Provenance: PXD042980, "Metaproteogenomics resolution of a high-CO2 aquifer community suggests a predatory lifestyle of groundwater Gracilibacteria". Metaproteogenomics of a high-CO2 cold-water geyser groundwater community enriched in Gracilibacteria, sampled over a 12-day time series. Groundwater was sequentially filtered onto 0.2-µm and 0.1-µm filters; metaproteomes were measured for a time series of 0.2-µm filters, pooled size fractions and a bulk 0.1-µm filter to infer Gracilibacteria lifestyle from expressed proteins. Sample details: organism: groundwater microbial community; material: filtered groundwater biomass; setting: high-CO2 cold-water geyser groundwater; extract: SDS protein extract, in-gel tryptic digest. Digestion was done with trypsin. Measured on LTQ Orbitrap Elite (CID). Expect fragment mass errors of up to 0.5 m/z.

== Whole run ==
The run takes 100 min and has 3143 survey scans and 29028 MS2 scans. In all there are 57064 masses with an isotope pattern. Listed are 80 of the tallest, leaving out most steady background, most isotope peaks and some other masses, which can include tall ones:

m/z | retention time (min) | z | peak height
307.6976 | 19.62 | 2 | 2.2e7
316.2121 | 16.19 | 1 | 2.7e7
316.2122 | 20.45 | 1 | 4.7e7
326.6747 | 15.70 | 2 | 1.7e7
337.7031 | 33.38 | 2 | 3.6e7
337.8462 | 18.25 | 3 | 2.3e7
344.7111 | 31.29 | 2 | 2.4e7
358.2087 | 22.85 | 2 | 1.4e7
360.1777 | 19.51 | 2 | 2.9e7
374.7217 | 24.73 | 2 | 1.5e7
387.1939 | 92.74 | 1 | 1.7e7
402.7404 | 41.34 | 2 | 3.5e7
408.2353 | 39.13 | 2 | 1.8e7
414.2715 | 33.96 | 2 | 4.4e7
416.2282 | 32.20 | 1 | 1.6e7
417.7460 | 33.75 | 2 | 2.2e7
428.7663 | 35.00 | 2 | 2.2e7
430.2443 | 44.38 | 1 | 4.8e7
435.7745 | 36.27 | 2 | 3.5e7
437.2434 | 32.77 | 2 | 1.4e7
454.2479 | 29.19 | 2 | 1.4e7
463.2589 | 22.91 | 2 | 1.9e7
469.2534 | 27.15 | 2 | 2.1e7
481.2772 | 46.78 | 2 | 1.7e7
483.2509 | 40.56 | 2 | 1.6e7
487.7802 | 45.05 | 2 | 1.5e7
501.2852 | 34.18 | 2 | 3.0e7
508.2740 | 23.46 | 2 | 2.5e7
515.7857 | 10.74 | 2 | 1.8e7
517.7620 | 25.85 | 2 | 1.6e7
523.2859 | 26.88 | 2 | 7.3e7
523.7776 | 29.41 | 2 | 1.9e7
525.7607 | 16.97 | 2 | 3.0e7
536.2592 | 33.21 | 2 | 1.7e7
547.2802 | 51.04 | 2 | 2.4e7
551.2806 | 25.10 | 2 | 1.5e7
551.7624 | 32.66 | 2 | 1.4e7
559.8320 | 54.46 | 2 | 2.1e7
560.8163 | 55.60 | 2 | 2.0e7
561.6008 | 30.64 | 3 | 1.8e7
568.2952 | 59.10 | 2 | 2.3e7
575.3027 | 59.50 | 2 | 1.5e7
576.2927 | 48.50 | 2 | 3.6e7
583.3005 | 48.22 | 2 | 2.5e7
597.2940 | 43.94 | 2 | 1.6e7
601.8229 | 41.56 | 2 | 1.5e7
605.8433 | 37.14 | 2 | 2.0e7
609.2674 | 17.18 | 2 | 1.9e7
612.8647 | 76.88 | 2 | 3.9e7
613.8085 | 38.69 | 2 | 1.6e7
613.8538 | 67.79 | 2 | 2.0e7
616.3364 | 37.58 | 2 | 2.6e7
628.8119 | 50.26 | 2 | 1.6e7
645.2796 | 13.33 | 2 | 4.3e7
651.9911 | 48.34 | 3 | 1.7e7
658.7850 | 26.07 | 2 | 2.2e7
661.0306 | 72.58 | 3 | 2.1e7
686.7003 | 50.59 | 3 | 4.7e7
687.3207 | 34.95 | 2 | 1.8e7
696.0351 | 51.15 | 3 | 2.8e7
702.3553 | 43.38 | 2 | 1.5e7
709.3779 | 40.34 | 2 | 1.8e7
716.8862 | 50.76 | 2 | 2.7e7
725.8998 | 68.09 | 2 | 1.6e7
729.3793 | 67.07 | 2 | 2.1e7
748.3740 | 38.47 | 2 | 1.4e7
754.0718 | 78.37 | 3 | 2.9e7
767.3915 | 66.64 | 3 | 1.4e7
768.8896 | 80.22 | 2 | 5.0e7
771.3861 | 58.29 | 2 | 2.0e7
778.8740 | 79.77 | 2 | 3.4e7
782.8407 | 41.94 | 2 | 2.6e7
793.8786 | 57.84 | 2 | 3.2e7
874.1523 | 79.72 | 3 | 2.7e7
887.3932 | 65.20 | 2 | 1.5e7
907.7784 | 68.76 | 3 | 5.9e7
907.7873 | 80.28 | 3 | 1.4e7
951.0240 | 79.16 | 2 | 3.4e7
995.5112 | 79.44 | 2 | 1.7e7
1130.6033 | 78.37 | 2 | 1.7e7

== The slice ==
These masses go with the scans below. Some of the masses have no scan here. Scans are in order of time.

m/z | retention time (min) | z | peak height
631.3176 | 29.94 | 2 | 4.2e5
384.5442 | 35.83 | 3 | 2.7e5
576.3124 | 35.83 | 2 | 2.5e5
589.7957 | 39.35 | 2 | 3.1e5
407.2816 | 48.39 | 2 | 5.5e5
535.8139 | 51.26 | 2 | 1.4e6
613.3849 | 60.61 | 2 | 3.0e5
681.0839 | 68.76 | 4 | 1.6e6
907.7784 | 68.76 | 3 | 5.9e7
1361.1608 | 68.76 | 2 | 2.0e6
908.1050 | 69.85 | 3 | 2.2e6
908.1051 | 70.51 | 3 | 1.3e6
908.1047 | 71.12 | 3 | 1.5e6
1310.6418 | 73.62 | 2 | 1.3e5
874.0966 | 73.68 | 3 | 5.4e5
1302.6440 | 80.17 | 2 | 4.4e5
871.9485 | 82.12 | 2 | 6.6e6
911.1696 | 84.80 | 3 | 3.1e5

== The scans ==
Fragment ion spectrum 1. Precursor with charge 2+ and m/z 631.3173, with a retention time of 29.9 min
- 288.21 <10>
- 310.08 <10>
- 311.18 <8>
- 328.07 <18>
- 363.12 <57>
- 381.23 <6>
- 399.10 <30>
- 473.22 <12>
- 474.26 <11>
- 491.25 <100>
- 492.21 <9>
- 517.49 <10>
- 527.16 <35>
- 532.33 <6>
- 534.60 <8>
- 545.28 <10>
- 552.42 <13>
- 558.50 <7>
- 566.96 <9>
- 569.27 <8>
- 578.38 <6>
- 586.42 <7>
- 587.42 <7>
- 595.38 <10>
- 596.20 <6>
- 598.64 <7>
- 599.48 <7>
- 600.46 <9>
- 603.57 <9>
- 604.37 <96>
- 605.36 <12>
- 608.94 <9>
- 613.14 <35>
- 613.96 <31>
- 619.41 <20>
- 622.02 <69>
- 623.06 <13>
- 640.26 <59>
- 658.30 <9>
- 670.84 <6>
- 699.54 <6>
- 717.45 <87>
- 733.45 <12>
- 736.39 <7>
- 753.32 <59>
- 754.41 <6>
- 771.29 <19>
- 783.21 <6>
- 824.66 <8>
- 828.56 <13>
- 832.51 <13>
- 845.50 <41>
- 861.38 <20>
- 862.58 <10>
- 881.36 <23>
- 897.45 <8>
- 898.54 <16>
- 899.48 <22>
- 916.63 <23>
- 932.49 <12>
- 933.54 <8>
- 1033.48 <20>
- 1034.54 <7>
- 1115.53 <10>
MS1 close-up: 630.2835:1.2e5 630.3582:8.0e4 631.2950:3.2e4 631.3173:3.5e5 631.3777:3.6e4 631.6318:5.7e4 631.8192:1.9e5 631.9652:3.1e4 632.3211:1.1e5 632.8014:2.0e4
What it could be:
- ESEAQLIQSEK | 99%
Peak assignments:
| m/z | ion |
|---|---|
| 363.12 | y(3) |
| 491.25 | y(4) |
| 604.37 | y(5) |
| 717.45 | y(6) |
| 845.50 | y(7) |
| 916.63 | y(8) |
| 566.96 | y(10)^2+ |
| 545.28 | b(5) |
| 658.30 | b(6) |
| 771.29 | b(7) |
| 899.48 | b(8) |
| 1115.53 | b(10) |
| 473.22 | y(4)-H2O |
| 586.42 | y(5)-H2O |
| 699.54 | y(6)-H2O |
| 898.54 | y(8)-H2O |
| 328.07 | b(3)-H2O |
| 399.10 | b(4)-H2O |
| 527.16 | b(5)-H2O |
| 640.26 | b(6)-H2O |
| 753.32 | b(7)-H2O |
| 622.02 | precursor-H2O^2+ |
| 492.21 | y(4) M+1 |
| 605.36 | y(5) M+1 |

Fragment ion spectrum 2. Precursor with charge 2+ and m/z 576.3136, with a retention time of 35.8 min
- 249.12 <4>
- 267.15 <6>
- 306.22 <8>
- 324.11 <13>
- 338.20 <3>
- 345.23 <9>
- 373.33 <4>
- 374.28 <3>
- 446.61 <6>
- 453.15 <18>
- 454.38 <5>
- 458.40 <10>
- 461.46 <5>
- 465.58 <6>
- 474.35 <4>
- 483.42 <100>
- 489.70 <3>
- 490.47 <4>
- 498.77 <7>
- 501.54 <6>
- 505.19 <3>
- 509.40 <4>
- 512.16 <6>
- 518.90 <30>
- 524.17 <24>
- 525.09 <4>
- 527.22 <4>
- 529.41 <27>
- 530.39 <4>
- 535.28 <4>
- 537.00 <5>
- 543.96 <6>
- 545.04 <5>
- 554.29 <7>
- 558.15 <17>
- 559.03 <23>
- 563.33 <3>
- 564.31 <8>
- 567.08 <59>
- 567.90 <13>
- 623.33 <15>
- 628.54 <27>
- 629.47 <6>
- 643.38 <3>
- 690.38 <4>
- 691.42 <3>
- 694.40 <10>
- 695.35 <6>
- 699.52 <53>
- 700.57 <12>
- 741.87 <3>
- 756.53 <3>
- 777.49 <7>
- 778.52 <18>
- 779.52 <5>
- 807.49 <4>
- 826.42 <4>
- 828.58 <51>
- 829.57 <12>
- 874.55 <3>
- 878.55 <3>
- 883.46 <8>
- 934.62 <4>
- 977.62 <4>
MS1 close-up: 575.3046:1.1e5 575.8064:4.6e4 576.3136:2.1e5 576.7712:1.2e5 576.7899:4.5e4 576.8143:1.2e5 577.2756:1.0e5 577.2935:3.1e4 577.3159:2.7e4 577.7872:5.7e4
What it could be:
- DAHEAVALAVR | 99%
Peak assignments:
| m/z | ion |
|---|---|
| 345.23 | y(3) |
| 458.40 | y(4) |
| 529.41 | y(5) |
| 628.54 | y(6) |
| 699.52 | y(7) |
| 828.58 | y(8) |
| 483.42 | y(9)^2+ |
| 518.90 | y(10)^2+ |
| 324.11 | b(3) |
| 453.15 | b(4) |
| 524.17 | b(5) |
| 623.33 | b(6) |
| 694.40 | b(7) |
| 807.49 | b(8) |
| 878.55 | b(9) |
| 977.62 | b(10) |
| 306.22 | b(3)-H2O |
| 567.08 | precursor-H2O^2+ |
| 525.09 | b(5) M+1 |
| 530.39 | y(5) M+1 |
| 629.47 | y(6) M+1 |
| 695.35 | b(7) M+1 |
| 700.57 | y(7) M+1 |
| 829.57 | y(8) M+1 |

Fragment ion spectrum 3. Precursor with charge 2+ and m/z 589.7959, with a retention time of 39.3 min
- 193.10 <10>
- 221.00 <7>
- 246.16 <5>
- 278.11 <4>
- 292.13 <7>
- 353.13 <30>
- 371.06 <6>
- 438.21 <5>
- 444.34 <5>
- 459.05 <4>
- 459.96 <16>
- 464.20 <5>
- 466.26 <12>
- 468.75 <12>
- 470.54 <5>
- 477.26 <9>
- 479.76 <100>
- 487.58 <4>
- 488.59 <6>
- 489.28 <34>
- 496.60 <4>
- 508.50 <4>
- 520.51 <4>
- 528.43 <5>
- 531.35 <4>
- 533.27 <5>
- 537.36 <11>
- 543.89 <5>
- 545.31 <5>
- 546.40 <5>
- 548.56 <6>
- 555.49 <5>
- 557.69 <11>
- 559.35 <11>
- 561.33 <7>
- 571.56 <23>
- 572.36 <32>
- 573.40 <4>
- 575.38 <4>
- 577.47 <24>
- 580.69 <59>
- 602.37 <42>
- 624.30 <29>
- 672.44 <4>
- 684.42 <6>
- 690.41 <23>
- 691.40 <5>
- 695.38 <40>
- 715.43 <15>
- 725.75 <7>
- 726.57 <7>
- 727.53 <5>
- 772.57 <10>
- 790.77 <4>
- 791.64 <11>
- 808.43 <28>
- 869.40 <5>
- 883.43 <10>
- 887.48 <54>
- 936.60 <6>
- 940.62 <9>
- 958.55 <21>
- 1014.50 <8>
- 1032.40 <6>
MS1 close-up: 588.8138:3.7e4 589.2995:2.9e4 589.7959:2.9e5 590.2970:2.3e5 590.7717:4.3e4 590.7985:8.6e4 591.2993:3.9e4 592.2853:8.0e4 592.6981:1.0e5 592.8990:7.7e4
What it could be:
- GYAN[+0.9840]GLINEAR | 99%
Peak assignments:
| m/z | ion |
|---|---|
| 246.16 | y(2) |
| 489.28 | y(4) |
| 602.37 | y(5) |
| 715.43 | y(6) |
| 772.57 | y(7) |
| 887.48 | y(8) |
| 444.34 | y(8)^2+ |
| 958.55 | y(9) |
| 479.76 | y(9)^2+ |
| 561.33 | y(10)^2+ |
| 221.00 | b(2) |
| 292.13 | b(3) |
| 464.20 | b(5) |
| 690.41 | b(7) |
| 869.40 | y(8)-H2O |
| 940.62 | y(9)-H2O |
| 559.35 | b(6)-H2O |
| 672.44 | b(7)-H2O |
| 193.10 | a(2) |
| 580.69 | precursor-H2O^2+ |
| 691.40 | b(7) M+1 |

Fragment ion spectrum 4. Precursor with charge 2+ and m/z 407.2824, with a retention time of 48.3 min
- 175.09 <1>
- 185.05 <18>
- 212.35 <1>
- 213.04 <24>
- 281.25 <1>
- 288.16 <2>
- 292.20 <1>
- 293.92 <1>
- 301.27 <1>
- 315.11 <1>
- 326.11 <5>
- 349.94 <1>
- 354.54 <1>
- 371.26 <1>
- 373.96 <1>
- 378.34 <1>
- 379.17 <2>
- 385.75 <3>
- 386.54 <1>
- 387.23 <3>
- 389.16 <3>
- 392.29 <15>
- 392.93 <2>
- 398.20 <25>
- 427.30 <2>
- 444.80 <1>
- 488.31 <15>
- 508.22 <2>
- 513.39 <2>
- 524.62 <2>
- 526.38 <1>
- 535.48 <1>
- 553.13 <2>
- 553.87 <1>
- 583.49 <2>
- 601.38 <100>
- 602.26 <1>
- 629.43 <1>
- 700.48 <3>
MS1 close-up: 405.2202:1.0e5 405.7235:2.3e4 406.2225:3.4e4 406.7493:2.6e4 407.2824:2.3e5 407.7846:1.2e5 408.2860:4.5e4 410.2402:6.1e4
What it could be:
- IVLTVLR | 90%
Peak assignments:
| m/z | ion |
|---|---|
| 288.16 | y(2) |
| 387.23 | y(3) |
| 488.31 | y(4) |
| 601.38 | y(5) |
| 700.48 | y(6) |
| 213.04 | b(2) |
| 326.11 | b(3) |
| 185.05 | a(2) |
| 398.20 | precursor-H2O^2+ |
| 602.26 | y(5) M+1 |

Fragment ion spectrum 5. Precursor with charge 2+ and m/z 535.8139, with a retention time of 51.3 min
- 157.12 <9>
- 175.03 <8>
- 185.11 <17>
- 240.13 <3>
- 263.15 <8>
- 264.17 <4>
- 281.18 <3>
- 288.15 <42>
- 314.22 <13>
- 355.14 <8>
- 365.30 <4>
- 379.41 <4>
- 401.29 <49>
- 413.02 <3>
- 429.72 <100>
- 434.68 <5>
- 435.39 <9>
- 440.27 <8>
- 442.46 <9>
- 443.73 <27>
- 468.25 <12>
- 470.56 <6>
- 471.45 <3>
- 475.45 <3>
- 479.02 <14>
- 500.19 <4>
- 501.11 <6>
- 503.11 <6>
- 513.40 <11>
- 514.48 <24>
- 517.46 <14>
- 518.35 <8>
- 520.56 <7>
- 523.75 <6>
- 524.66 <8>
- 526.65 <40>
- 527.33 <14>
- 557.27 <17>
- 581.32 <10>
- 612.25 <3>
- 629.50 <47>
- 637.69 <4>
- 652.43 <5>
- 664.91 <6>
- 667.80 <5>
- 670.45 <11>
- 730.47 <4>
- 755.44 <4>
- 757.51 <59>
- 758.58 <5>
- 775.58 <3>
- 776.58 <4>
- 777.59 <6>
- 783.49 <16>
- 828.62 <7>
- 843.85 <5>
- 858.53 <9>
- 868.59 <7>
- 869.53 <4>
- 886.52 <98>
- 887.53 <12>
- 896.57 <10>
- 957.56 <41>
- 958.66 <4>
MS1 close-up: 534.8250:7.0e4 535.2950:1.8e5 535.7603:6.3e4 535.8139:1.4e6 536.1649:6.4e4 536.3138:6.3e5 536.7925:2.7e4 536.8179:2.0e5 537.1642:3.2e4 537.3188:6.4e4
What it could be:
- IAEQDLILR | 99%
Peak assignments:
| m/z | ion |
|---|---|
| 175.03 | y(1) |
| 288.15 | y(2) |
| 401.29 | y(3) |
| 514.48 | y(4) |
| 629.50 | y(5) |
| 757.51 | y(6) |
| 379.41 | y(6)^2+ |
| 886.52 | y(7) |
| 443.73 | y(7)^2+ |
| 957.56 | y(8) |
| 185.11 | b(2) |
| 314.22 | b(3) |
| 557.27 | b(5) |
| 670.45 | b(6) |
| 783.49 | b(7) |
| 896.57 | b(8) |
| 652.43 | b(6)-H2O |
| 755.44 | a(7) |
| 157.12 | y(1)-H2O or a(2) |
| 526.65 | precursor-H2O^2+ |
| 758.58 | y(6) M+1 |
| 887.53 | y(7) M+1 |
| 958.66 | y(8) M+1 |

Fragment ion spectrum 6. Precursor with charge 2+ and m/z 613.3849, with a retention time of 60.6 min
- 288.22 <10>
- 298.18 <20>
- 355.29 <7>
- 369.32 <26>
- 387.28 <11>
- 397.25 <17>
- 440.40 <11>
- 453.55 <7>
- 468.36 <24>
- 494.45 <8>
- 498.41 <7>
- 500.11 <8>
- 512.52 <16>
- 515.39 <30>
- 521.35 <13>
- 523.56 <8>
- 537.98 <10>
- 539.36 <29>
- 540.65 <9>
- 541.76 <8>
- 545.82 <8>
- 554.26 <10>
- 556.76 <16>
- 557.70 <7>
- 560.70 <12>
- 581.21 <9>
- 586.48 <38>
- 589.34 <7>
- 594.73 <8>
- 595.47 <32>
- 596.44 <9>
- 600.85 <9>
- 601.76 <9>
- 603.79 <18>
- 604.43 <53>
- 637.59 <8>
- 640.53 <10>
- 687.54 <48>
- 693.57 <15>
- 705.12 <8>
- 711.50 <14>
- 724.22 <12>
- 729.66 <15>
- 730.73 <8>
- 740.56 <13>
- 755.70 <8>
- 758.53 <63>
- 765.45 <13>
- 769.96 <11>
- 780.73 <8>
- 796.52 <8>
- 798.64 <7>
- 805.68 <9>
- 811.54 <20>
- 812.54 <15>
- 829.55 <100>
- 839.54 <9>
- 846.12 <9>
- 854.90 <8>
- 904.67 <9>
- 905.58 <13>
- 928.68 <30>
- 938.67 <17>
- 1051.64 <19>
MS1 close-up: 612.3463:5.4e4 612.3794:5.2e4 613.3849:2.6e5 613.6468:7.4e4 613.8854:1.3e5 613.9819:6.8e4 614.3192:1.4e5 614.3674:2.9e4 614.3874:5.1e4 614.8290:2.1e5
What it could be:
- LALVAATAQVLR | 99%
Peak assignments:
| m/z | ion |
|---|---|
| 288.22 | y(2) |
| 387.28 | y(3) |
| 515.39 | y(4) |
| 586.48 | y(5) |
| 687.54 | y(6) |
| 758.53 | y(7) |
| 829.55 | y(8) |
| 928.68 | y(9) |
| 298.18 | b(3) |
| 397.25 | b(4) |
| 468.36 | b(5) |
| 539.36 | b(6) |
| 640.53 | b(7) |
| 711.50 | b(8) |
| 839.54 | b(9) |
| 938.67 | b(10) |
| 1051.64 | b(11) |
| 498.41 | y(4)-NH3 |
| 693.57 | b(8)-H2O |
| 440.40 | a(5) |
| 369.32 | a(4) or y(3)-H2O |
| 521.35 | b(6)-H2O or y(10)^2+ |
| 811.54 | y(8)-H2O or a(9) |
| 604.43 | precursor-H2O^2+ |

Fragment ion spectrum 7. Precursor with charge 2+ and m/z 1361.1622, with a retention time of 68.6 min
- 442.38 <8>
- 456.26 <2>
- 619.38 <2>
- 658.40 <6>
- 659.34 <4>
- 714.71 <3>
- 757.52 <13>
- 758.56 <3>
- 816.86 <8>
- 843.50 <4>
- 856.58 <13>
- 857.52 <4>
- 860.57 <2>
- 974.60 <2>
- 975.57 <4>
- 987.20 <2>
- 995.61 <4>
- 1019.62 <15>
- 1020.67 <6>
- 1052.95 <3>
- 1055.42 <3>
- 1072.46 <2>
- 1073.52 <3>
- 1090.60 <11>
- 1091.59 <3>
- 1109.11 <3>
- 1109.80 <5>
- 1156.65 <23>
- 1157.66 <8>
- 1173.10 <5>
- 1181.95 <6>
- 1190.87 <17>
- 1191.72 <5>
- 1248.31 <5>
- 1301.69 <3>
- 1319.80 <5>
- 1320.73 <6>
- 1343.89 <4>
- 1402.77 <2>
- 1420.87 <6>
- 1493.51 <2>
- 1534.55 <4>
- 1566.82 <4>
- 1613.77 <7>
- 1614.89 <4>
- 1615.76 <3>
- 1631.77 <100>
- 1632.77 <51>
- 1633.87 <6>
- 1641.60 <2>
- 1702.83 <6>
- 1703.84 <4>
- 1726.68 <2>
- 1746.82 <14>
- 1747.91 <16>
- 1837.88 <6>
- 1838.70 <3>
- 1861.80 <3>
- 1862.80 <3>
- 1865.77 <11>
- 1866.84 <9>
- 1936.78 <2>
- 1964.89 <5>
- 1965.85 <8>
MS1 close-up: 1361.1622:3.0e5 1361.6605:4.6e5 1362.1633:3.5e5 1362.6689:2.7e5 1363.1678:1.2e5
What it could be:
- LLDYLNQDDPNTYHYVVSEPLGR | 99%
Peak assignments:
| m/z | ion |
|---|---|
| 442.38 | y(4) |
| 658.40 | y(6) |
| 757.52 | y(7) |
| 856.58 | y(8) |
| 1019.62 | y(9) |
| 1156.65 | y(10) |
| 1319.80 | y(11) |
| 1420.87 | y(12) |
| 1631.77 | y(14) |
| 1746.82 | y(15) |
| 995.61 | y(17)^2+ |
| 1109.11 | y(19)^2+ |
| 1190.87 | y(20)^2+ |
| 1248.31 | y(21)^2+ |
| 860.57 | b(7) |
| 975.57 | b(8) |
| 1090.60 | b(9) |
| 1702.83 | b(14) |
| 1865.77 | b(15) |
| 1964.89 | b(16) |
| 1613.77 | y(14)-H2O |
| 843.50 | b(7)-NH3 |
| 1072.46 | b(9)-H2O |
| 1073.52 | b(9)-NH3 |
| 1837.88 | a(15) |
| 758.56 | y(7) M+1 |
| 857.52 | y(8) M+1 |
| 1020.67 | y(9) M+1 |
| 1091.59 | b(9) M+1 |
| 1157.66 | y(10) M+1 |
| 1632.77 | y(14) M+1 |
| 1703.84 | b(14) M+1 |
| 1747.91 | y(15) M+1 |
| 1866.84 | b(15) M+1 |

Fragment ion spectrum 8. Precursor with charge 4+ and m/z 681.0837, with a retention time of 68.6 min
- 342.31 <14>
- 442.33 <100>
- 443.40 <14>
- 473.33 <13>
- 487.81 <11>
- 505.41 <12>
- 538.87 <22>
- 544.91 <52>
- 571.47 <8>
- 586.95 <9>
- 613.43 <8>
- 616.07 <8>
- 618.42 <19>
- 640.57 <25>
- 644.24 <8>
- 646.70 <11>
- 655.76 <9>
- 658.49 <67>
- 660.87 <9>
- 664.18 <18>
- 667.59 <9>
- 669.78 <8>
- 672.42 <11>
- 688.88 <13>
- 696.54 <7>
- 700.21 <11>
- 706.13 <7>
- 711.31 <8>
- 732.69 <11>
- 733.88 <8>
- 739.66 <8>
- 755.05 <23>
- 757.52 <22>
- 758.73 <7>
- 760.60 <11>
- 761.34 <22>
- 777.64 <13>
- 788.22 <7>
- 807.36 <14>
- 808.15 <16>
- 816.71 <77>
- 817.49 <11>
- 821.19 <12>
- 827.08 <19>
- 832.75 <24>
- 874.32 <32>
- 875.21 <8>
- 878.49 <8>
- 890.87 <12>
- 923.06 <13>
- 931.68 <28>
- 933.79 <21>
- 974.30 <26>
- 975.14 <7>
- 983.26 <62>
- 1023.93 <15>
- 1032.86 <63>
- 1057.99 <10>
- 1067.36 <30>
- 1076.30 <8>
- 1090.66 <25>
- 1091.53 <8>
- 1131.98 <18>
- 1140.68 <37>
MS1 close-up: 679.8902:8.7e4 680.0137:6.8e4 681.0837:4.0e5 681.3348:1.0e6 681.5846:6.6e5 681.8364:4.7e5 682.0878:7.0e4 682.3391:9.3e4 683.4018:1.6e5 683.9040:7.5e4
The same neutral mass as scan 7, at another charge and at about the same time. Shared peaks include scan 7's b(9), y(4), y(6) and y(7).
What it could be:
- LLDYLNQDDPNTYHYVVSEPLGR | 99%
Peak assignments:
| m/z | ion |
|---|---|
| 442.33 | y(4) |
| 571.47 | y(5) |
| 658.49 | y(6) |
| 757.52 | y(7) |
| 816.71 | y(14)^2+ |
| 544.91 | y(14)^3+ |
| 874.32 | y(15)^2+ |
| 931.68 | y(16)^2+ |
| 342.31 | b(3) |
| 505.41 | b(4) |
| 618.42 | b(5) |
| 1090.66 | b(9) |
| 933.79 | b(15)^2+ |
| 983.26 | b(16)^2+ |
| 1032.86 | b(17)^2+ |
| 1076.30 | b(18)^2+ |
| 1140.68 | b(19)^2+ |
| 1067.36 | b(18)-H2O^2+ |
| 443.40 | y(4) M+1 |
| 1091.53 | b(9) M+1 |

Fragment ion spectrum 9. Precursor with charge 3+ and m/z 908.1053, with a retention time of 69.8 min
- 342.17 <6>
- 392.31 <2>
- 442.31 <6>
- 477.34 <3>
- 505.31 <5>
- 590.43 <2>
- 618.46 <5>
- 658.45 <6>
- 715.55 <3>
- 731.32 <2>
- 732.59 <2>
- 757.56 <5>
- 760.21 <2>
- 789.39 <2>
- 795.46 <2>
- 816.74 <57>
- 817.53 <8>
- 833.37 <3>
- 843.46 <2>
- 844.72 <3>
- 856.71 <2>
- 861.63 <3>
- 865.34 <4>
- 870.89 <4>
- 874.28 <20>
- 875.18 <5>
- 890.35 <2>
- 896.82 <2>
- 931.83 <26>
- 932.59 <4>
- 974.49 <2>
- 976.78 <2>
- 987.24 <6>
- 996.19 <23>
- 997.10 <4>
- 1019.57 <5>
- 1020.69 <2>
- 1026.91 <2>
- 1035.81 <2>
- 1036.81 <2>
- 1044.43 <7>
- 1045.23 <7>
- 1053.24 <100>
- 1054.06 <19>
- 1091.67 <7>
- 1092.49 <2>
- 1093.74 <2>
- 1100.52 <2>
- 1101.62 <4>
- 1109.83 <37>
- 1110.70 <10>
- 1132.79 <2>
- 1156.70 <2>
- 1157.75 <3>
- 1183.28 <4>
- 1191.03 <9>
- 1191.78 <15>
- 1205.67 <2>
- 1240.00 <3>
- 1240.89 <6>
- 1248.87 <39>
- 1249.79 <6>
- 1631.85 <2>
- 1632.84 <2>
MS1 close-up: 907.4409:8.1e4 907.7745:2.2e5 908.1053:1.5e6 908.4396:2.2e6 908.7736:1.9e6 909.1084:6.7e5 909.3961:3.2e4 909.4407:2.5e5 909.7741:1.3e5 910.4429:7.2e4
Against scan 7, the neutral mass is about 0.98 Da heavier. Shared peaks include that scan's y(4), y(6), y(7), y(8), y(9), y(10), y(14) and y(20)^2+.
What it could be:
- LLDYLNQ[+0.9840]DDPNTYHYVVSEPLGR | 55%
- LLDYLNQDDPN[+0.9840]TYHYVVSEPLGR | 35%
- LLDYLN[+0.9840]QDDPNTYHYVVSEPLGR | 5%
Peak assignments, taking the likeliest candidate:
| m/z | ion |
|---|---|
| 442.31 | y(4) |
| 658.45 | y(6) |
| 757.56 | y(7) |
| 856.71 | y(8) |
| 1019.57 | y(9) |
| 1156.70 | y(10) |
| 1631.85 | y(14) |
| 816.74 | y(14)^2+ |
| 874.28 | y(15)^2+ |
| 931.83 | y(16)^2+ |
| 996.19 | y(17)^2+ |
| 1053.24 | y(18)^2+ |
| 1109.83 | y(19)^2+ |
| 1191.03 | y(20)^2+ |
| 1248.87 | y(21)^2+ |
| 342.17 | b(3) |
| 505.31 | b(4) |
| 618.46 | b(5) |
| 732.59 | b(6) |
| 861.63 | b(7) |
| 1091.67 | b(9) |
| 715.55 | b(6)-NH3 |
| 477.34 | a(4) |
| 590.43 | a(5) |
| 1020.69 | y(9) M+1 |
| 1092.49 | b(9) M+1 |
| 1632.84 | y(14) M+1 |

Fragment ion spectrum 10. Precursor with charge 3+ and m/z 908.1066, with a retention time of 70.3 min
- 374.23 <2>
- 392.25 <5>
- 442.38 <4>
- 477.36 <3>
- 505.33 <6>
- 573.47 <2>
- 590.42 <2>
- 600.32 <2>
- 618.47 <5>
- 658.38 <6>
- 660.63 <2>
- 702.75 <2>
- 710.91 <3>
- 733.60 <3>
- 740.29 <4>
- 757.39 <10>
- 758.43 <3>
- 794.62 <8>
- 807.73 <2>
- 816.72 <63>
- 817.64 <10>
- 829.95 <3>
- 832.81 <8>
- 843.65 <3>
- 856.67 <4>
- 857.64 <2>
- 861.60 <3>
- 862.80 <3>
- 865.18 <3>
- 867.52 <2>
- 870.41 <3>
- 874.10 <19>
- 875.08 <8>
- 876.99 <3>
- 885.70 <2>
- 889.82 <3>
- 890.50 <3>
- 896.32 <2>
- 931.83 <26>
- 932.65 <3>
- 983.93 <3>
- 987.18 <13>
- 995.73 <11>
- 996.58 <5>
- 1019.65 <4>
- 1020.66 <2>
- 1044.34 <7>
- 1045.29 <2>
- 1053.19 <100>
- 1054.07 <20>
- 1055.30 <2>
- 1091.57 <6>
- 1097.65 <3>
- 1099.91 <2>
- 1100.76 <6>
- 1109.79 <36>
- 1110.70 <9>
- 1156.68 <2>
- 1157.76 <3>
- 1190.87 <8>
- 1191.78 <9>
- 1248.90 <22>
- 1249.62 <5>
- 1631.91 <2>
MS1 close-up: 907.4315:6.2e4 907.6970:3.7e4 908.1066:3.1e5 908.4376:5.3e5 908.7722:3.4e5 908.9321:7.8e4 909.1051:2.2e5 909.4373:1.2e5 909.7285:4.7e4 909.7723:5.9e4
Relative to scan 7, this peptide measures about 0.99 Da heavier. Recurring here: scan 7's y(4), y(6), y(7), y(8), y(9), y(10), y(14) and y(17)^2+.
What it could be:
- LLDYLN[+0.9840]QDDPNTYHYVVSEPLGR | 85%
- LLDYLNQ[+0.9840]DDPNTYHYVVSEPLGR | 10%
Peak assignments, taking the likeliest candidate:
| m/z | ion |
|---|---|
| 442.38 | y(4) |
| 658.38 | y(6) |
| 757.39 | y(7) |
| 856.67 | y(8) |
| 1019.65 | y(9) |
| 1156.68 | y(10) |
| 660.63 | y(11)^2+ |
| 710.91 | y(12)^2+ |
| 1631.91 | y(14) |
| 816.72 | y(14)^2+ |
| 874.10 | y(15)^2+ |
| 931.83 | y(16)^2+ |
| 995.73 | y(17)^2+ |
| 1053.19 | y(18)^2+ |
| 1109.79 | y(19)^2+ |
| 1248.90 | y(21)^2+ |
| 832.81 | y(21)^3+ |
| 505.33 | b(4) |
| 618.47 | b(5) |
| 861.60 | b(7) |
| 1091.57 | b(9) |
| 987.18 | y(17)-NH3^2+ |
| 600.32 | b(5)-H2O |
| 477.36 | a(4) |
| 590.42 | a(5) |
| 758.43 | y(7) M+1 |
| 857.64 | y(8) M+1 |
| 1020.66 | y(9) M+1 |

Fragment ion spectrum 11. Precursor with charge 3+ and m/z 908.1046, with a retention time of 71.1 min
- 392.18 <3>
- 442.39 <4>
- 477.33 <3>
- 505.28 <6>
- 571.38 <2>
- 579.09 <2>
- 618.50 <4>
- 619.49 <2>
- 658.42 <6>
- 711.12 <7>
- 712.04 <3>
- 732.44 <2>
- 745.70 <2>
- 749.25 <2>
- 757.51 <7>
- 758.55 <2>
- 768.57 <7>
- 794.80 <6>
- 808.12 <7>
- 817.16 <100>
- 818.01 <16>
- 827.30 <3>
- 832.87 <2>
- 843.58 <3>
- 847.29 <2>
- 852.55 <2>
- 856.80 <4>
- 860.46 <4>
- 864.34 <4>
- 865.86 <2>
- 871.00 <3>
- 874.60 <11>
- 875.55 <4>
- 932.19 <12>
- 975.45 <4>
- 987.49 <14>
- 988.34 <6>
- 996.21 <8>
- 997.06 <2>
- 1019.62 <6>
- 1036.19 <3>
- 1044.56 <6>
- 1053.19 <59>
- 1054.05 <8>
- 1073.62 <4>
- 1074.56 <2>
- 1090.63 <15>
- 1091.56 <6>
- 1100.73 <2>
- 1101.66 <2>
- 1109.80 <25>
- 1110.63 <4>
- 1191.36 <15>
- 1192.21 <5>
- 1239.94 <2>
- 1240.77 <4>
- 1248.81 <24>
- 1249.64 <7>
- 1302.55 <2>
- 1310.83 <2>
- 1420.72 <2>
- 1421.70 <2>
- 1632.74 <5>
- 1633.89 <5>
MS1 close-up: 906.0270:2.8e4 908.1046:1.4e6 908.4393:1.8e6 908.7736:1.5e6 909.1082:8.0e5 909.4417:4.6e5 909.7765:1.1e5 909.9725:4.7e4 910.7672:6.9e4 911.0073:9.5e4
Same precursor as scan 10. A modification may sit on another residue here, which would move the fragments between the two sites. Recurring here: that scan's y(9), y(12)^2+, y(14)^2+, y(16)^2+, y(17)^2+, y(18)^2+, y(19)^2+ and y(21)^2+.
What it could be:
- LLDYLNQDDPN[+0.9840]TYHYVVSEPLGR | 95%
Peak assignments:
| m/z | ion |
|---|---|
| 442.39 | y(4) |
| 571.38 | y(5) |
| 658.42 | y(6) |
| 757.51 | y(7) |
| 1019.62 | y(9) |
| 1420.72 | y(12) |
| 711.12 | y(12)^2+ |
| 768.57 | y(13)^2+ |
| 1632.74 | y(14) |
| 817.16 | y(14)^2+ |
| 874.60 | y(15)^2+ |
| 932.19 | y(16)^2+ |
| 996.21 | y(17)^2+ |
| 1053.19 | y(18)^2+ |
| 1109.80 | y(19)^2+ |
| 1191.36 | y(20)^2+ |
| 1248.81 | y(21)^2+ |
| 505.28 | b(4) |
| 618.50 | b(5) |
| 732.44 | b(6) |
| 860.46 | b(7) |
| 975.45 | b(8) |
| 1090.63 | b(9) |
| 1302.55 | b(11) |
| 1073.62 | b(9)-NH3 |
| 477.33 | a(4) |
| 619.49 | b(5) M+1 |
| 758.55 | y(7) M+1 |
| 1074.56 | b(9)-NH3 M+1 |
| 1091.56 | b(9) M+1 |
| 1421.70 | y(12) M+1 |
| 1633.89 | y(14) M+1 |

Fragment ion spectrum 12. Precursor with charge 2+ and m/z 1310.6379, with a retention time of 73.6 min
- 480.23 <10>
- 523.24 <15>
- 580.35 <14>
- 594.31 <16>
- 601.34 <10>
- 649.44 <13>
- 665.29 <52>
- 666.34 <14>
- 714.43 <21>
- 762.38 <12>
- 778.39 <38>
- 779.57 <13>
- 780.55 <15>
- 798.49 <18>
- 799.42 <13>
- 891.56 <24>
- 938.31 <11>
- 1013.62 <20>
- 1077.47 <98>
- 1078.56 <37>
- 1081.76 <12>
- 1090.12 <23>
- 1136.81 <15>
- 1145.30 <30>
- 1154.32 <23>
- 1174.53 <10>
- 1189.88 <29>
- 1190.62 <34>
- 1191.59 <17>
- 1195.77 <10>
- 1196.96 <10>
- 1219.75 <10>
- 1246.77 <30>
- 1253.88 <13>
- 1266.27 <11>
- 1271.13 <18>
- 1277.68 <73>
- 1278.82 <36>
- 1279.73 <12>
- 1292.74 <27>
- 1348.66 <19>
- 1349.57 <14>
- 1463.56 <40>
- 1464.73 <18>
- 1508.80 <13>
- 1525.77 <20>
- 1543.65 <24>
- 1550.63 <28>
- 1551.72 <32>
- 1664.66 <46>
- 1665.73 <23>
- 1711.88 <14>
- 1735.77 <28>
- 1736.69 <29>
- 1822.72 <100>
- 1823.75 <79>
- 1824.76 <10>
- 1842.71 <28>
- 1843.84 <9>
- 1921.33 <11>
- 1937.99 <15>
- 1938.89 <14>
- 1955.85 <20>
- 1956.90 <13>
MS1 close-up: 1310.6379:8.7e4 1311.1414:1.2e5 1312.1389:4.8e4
What it could be:
- EIAQVGSISANSDASIGEIIANAM[+15.9949]DK | 99%
Peak assignments:
| m/z | ion |
|---|---|
| 480.23 | y(4) |
| 594.31 | y(5) |
| 665.29 | y(6) |
| 778.39 | y(7) |
| 891.56 | y(8) |
| 1077.47 | y(10) |
| 1190.62 | y(11) |
| 1277.68 | y(12) |
| 1348.66 | y(13) |
| 1463.56 | y(14) |
| 1550.63 | y(15) |
| 1664.66 | y(16) |
| 1735.77 | y(17) |
| 1822.72 | y(18) |
| 1090.12 | y(22)^2+ |
| 1154.32 | y(23)^2+ |
| 798.49 | b(8) |
| 1543.65 | b(16) |
| 1842.71 | b(19) |
| 1955.85 | b(20) |
| 523.24 | b(5)-H2O |
| 580.35 | b(6)-H2O |
| 780.55 | b(8)-H2O |
| 938.31 | b(10)-H2O |
| 1525.77 | b(16)-H2O |
| 1711.88 | b(18)-H2O |
| 1937.99 | b(20)-H2O |
| 666.34 | y(6) M+1 |
| 779.57 | y(7) M+1 |
| 1078.56 | y(10) M+1 |
| 1191.59 | y(11) M+1 |
| 1278.82 | y(12) M+1 |
| 1349.57 | y(13) M+1 |
| 1464.73 | y(14) M+1 |
| 1551.72 | y(15) M+1 |
| 1665.73 | y(16) M+1 |
| 1736.69 | y(17) M+1 |
| 1823.75 | y(18) M+1 |
| 1843.84 | b(19) M+1 |
| 1956.90 | b(20) M+1 |

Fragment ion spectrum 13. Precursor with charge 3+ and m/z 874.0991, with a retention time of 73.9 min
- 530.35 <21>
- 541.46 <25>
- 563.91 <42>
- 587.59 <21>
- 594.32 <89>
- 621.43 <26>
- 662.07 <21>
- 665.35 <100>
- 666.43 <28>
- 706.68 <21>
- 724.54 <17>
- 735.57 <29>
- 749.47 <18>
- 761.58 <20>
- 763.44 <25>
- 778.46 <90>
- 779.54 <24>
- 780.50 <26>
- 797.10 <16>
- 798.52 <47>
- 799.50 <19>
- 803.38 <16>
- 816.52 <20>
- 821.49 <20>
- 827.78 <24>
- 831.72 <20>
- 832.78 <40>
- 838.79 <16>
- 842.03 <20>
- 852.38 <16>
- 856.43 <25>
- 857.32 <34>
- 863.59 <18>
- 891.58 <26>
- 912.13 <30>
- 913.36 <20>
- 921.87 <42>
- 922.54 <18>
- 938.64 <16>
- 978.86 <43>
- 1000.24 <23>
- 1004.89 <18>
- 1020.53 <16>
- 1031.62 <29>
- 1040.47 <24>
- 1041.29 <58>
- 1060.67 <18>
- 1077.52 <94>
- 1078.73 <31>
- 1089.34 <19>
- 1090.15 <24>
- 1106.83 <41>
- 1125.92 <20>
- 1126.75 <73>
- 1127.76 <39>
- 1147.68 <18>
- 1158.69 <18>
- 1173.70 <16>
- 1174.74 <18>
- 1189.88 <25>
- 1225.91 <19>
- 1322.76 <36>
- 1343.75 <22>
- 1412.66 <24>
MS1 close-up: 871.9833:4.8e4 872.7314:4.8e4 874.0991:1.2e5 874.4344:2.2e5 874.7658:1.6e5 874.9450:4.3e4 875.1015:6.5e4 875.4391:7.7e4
Same neutral mass as scan 12, in a different charge state and at about the same time. Shared peaks include that scan's b(8), y(5), y(6), y(7), y(8), y(10) and y(22)^2+.
What it could be:
- EIAQVGSISANSDASIGEIIANAM[+15.9949]DK | 90%
Peak assignments:
| m/z | ion |
|---|---|
| 594.32 | y(5) |
| 665.35 | y(6) |
| 778.46 | y(7) |
| 891.58 | y(8) |
| 1020.53 | y(9) |
| 1077.52 | y(10) |
| 832.78 | y(16)^2+ |
| 912.13 | y(18)^2+ |
| 1040.47 | y(21)^2+ |
| 1090.15 | y(22)^2+ |
| 1189.88 | y(24)^2+ |
| 541.46 | b(5) |
| 798.52 | b(8) |
| 1343.75 | b(14) |
| 921.87 | b(19)^2+ |
| 978.86 | b(20)^2+ |
| 1106.83 | b(23)^2+ |
| 1173.70 | y(11)-NH3 |
| 780.50 | b(8)-H2O |
| 763.44 | b(16)-H2O^2+ |
| 666.43 | y(6) M+1 |
| 779.54 | y(7) M+1 |
| 799.50 | b(8) M+1 |

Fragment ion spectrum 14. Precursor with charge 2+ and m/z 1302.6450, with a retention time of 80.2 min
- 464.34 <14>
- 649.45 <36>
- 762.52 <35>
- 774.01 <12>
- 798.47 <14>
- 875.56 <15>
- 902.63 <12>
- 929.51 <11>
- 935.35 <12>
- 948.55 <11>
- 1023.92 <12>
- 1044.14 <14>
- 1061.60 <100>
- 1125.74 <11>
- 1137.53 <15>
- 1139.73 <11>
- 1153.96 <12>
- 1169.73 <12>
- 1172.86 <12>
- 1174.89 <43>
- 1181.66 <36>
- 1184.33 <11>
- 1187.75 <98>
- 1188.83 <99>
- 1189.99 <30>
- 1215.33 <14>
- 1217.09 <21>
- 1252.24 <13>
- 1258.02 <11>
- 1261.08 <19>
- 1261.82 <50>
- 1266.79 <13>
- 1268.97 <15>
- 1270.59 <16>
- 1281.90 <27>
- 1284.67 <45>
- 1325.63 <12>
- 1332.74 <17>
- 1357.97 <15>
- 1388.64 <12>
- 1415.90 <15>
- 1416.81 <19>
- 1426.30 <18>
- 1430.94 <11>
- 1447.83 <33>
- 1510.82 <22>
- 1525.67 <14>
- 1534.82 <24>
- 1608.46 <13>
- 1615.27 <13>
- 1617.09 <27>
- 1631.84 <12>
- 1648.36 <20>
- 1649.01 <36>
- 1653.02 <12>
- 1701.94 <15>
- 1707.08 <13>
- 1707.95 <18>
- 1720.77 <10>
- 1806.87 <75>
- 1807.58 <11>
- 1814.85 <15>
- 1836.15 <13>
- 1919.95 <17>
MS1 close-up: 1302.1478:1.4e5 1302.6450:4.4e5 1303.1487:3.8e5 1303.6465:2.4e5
Compared with scan 12, the neutral mass is about 15.99 Da lighter. The peaks in common include that scan's b(8). Moved by the same mass: scan 12's y(4) to 464.34, y(6) to 649.45, y(7) to 762.52, y(8) to 875.56, y(10) to 1061.60.
What it could be:
- EIAQVGSISANSDASIGEIIANAMDK | 99%
Peak assignments:
| m/z | ion |
|---|---|
| 464.34 | y(4) |
| 649.45 | y(6) |
| 762.52 | y(7) |
| 875.56 | y(8) |
| 1061.60 | y(10) |
| 1174.89 | y(11) |
| 1261.82 | y(12) |
| 1332.74 | y(13) |
| 1447.83 | y(14) |
| 1534.82 | y(15) |
| 1649.01 | y(16) |
| 1806.87 | y(18) |
| 1919.95 | y(19) |
| 1181.66 | y(24)^2+ |
| 798.47 | b(8) |
| 1631.84 | y(16)-NH3 |
| 1139.73 | b(12)-H2O |
| 1325.63 | b(14)-H2O |
| 1701.94 | y(17)-H2O or a(18) |

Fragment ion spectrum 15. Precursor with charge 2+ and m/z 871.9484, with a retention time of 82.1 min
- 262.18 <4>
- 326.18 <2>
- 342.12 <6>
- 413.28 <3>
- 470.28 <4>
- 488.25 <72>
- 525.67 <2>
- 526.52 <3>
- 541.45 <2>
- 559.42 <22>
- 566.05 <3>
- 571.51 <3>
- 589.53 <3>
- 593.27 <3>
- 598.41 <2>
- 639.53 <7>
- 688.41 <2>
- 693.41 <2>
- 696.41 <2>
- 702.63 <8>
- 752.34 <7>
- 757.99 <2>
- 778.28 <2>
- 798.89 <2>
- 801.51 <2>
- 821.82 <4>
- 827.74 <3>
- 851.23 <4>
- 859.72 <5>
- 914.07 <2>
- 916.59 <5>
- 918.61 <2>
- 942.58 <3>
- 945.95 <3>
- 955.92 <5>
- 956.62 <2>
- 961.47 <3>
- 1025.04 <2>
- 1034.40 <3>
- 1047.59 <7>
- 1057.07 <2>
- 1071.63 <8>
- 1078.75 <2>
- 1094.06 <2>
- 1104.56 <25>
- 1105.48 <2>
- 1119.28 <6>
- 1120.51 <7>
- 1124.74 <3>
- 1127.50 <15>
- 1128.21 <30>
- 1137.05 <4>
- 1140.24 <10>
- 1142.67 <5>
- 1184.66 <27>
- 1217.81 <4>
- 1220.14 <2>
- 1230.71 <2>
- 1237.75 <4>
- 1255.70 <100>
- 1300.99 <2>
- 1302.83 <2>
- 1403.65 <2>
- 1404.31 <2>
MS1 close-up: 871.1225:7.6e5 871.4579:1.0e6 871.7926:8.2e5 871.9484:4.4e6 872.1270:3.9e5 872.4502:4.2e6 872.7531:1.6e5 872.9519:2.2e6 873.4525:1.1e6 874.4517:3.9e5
What it could be:
- DIIAILGMDELAPEDK | 99%
Peak assignments:
| m/z | ion |
|---|---|
| 262.18 | y(2) |
| 488.25 | y(4) |
| 559.42 | y(5) |
| 801.51 | y(7) |
| 916.59 | y(8) |
| 1047.59 | y(9) |
| 1104.56 | y(10) |
| 757.99 | y(14)^2+ |
| 413.28 | b(4) |
| 526.52 | b(5) |
| 639.53 | b(6) |
| 696.41 | b(7) |
| 942.58 | b(9) |
| 1071.63 | b(10) |
| 1184.66 | b(11) |
| 1255.70 | b(12) |
| 470.28 | y(4)-H2O |
| 1237.75 | b(12)-H2O |
| 1105.48 | y(10) M+1 |

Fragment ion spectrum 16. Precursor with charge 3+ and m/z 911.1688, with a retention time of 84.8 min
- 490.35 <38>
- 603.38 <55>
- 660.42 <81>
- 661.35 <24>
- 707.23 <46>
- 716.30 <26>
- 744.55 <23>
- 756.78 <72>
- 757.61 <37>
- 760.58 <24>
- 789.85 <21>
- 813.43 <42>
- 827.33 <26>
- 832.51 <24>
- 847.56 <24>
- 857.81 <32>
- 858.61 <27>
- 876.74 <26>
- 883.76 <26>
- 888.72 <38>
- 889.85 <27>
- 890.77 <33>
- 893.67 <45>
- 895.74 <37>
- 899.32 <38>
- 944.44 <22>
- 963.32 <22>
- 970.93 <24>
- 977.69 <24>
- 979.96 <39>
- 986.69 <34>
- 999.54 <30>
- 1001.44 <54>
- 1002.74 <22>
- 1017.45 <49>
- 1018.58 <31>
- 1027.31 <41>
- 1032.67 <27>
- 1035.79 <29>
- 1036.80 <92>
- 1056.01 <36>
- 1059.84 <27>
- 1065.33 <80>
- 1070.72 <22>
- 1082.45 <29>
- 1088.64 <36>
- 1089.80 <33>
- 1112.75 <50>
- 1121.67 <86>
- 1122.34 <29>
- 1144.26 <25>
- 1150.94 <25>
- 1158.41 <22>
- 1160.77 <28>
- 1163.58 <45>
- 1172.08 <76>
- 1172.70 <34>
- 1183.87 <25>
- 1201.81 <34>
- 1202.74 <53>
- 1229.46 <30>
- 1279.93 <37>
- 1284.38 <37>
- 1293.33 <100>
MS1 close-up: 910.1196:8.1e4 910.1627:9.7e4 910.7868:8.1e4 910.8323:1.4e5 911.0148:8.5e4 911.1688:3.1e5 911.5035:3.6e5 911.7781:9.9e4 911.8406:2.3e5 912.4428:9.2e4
What it could be:
- KAM[+15.9949]LEDIAILTGGTVIAEEVGLTLEK picked at isotope +1 | 90%
Peak assignments:
| m/z | ion |
|---|---|
| 490.35 | y(4) |
| 603.38 | y(5) |
| 660.42 | y(6) |
| 888.72 | y(8) |
| 1017.45 | y(9) |
| 1088.64 | y(10) |
| 1201.81 | y(11) |
| 1001.44 | b(9) |
| 716.30 | b(14)^2+ |
| 857.81 | b(17)^2+ |
| 986.69 | b(19)^2+ |
| 1172.08 | b(23)^2+ |
| 977.69 | b(19)-H2O^2+ |
| 1183.87 | y(23)-H2O^2+ or y(11)-H2O |
| 661.35 | y(6) M+1 |
| 889.85 | y(8) M+1 |
| 1018.58 | y(9) M+1 |

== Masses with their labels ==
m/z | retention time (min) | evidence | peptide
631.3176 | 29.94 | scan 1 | ESEAQLIQSEK
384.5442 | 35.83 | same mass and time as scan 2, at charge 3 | DAHEAVALAVR
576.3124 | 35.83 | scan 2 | DAHEAVALAVR
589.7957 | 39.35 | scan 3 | GYAN[+0.9840]GLINEAR
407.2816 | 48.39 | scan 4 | IVLTVLR
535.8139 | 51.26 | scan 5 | IAEQDLILR
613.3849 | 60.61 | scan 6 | LALVAATAQVLR
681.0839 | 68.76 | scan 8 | LLDYLNQDDPNTYHYVVSEPLGR
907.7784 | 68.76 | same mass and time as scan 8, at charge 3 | LLDYLNQDDPNTYHYVVSEPLGR
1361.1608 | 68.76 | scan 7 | LLDYLNQDDPNTYHYVVSEPLGR
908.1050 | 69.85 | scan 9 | LLDYLNQ[+0.9840]DDPNTYHYVVSEPLGR (site uncertain)
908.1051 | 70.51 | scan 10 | LLDYLN[+0.9840]QDDPNTYHYVVSEPLGR (site uncertain)
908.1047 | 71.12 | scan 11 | LLDYLNQDDPN[+0.9840]TYHYVVSEPLGR
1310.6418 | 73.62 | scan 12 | EIAQVGSISANSDASIGEIIANAM[+15.9949]DK
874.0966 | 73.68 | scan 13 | EIAQVGSISANSDASIGEIIANAM[+15.9949]DK
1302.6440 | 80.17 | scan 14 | EIAQVGSISANSDASIGEIIANAMDK
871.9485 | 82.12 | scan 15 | DIIAILGMDELAPEDK
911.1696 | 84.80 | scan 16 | KAM[+15.9949]LEDIAILTGGTVIAEEVGLTLEK picked at isotope +1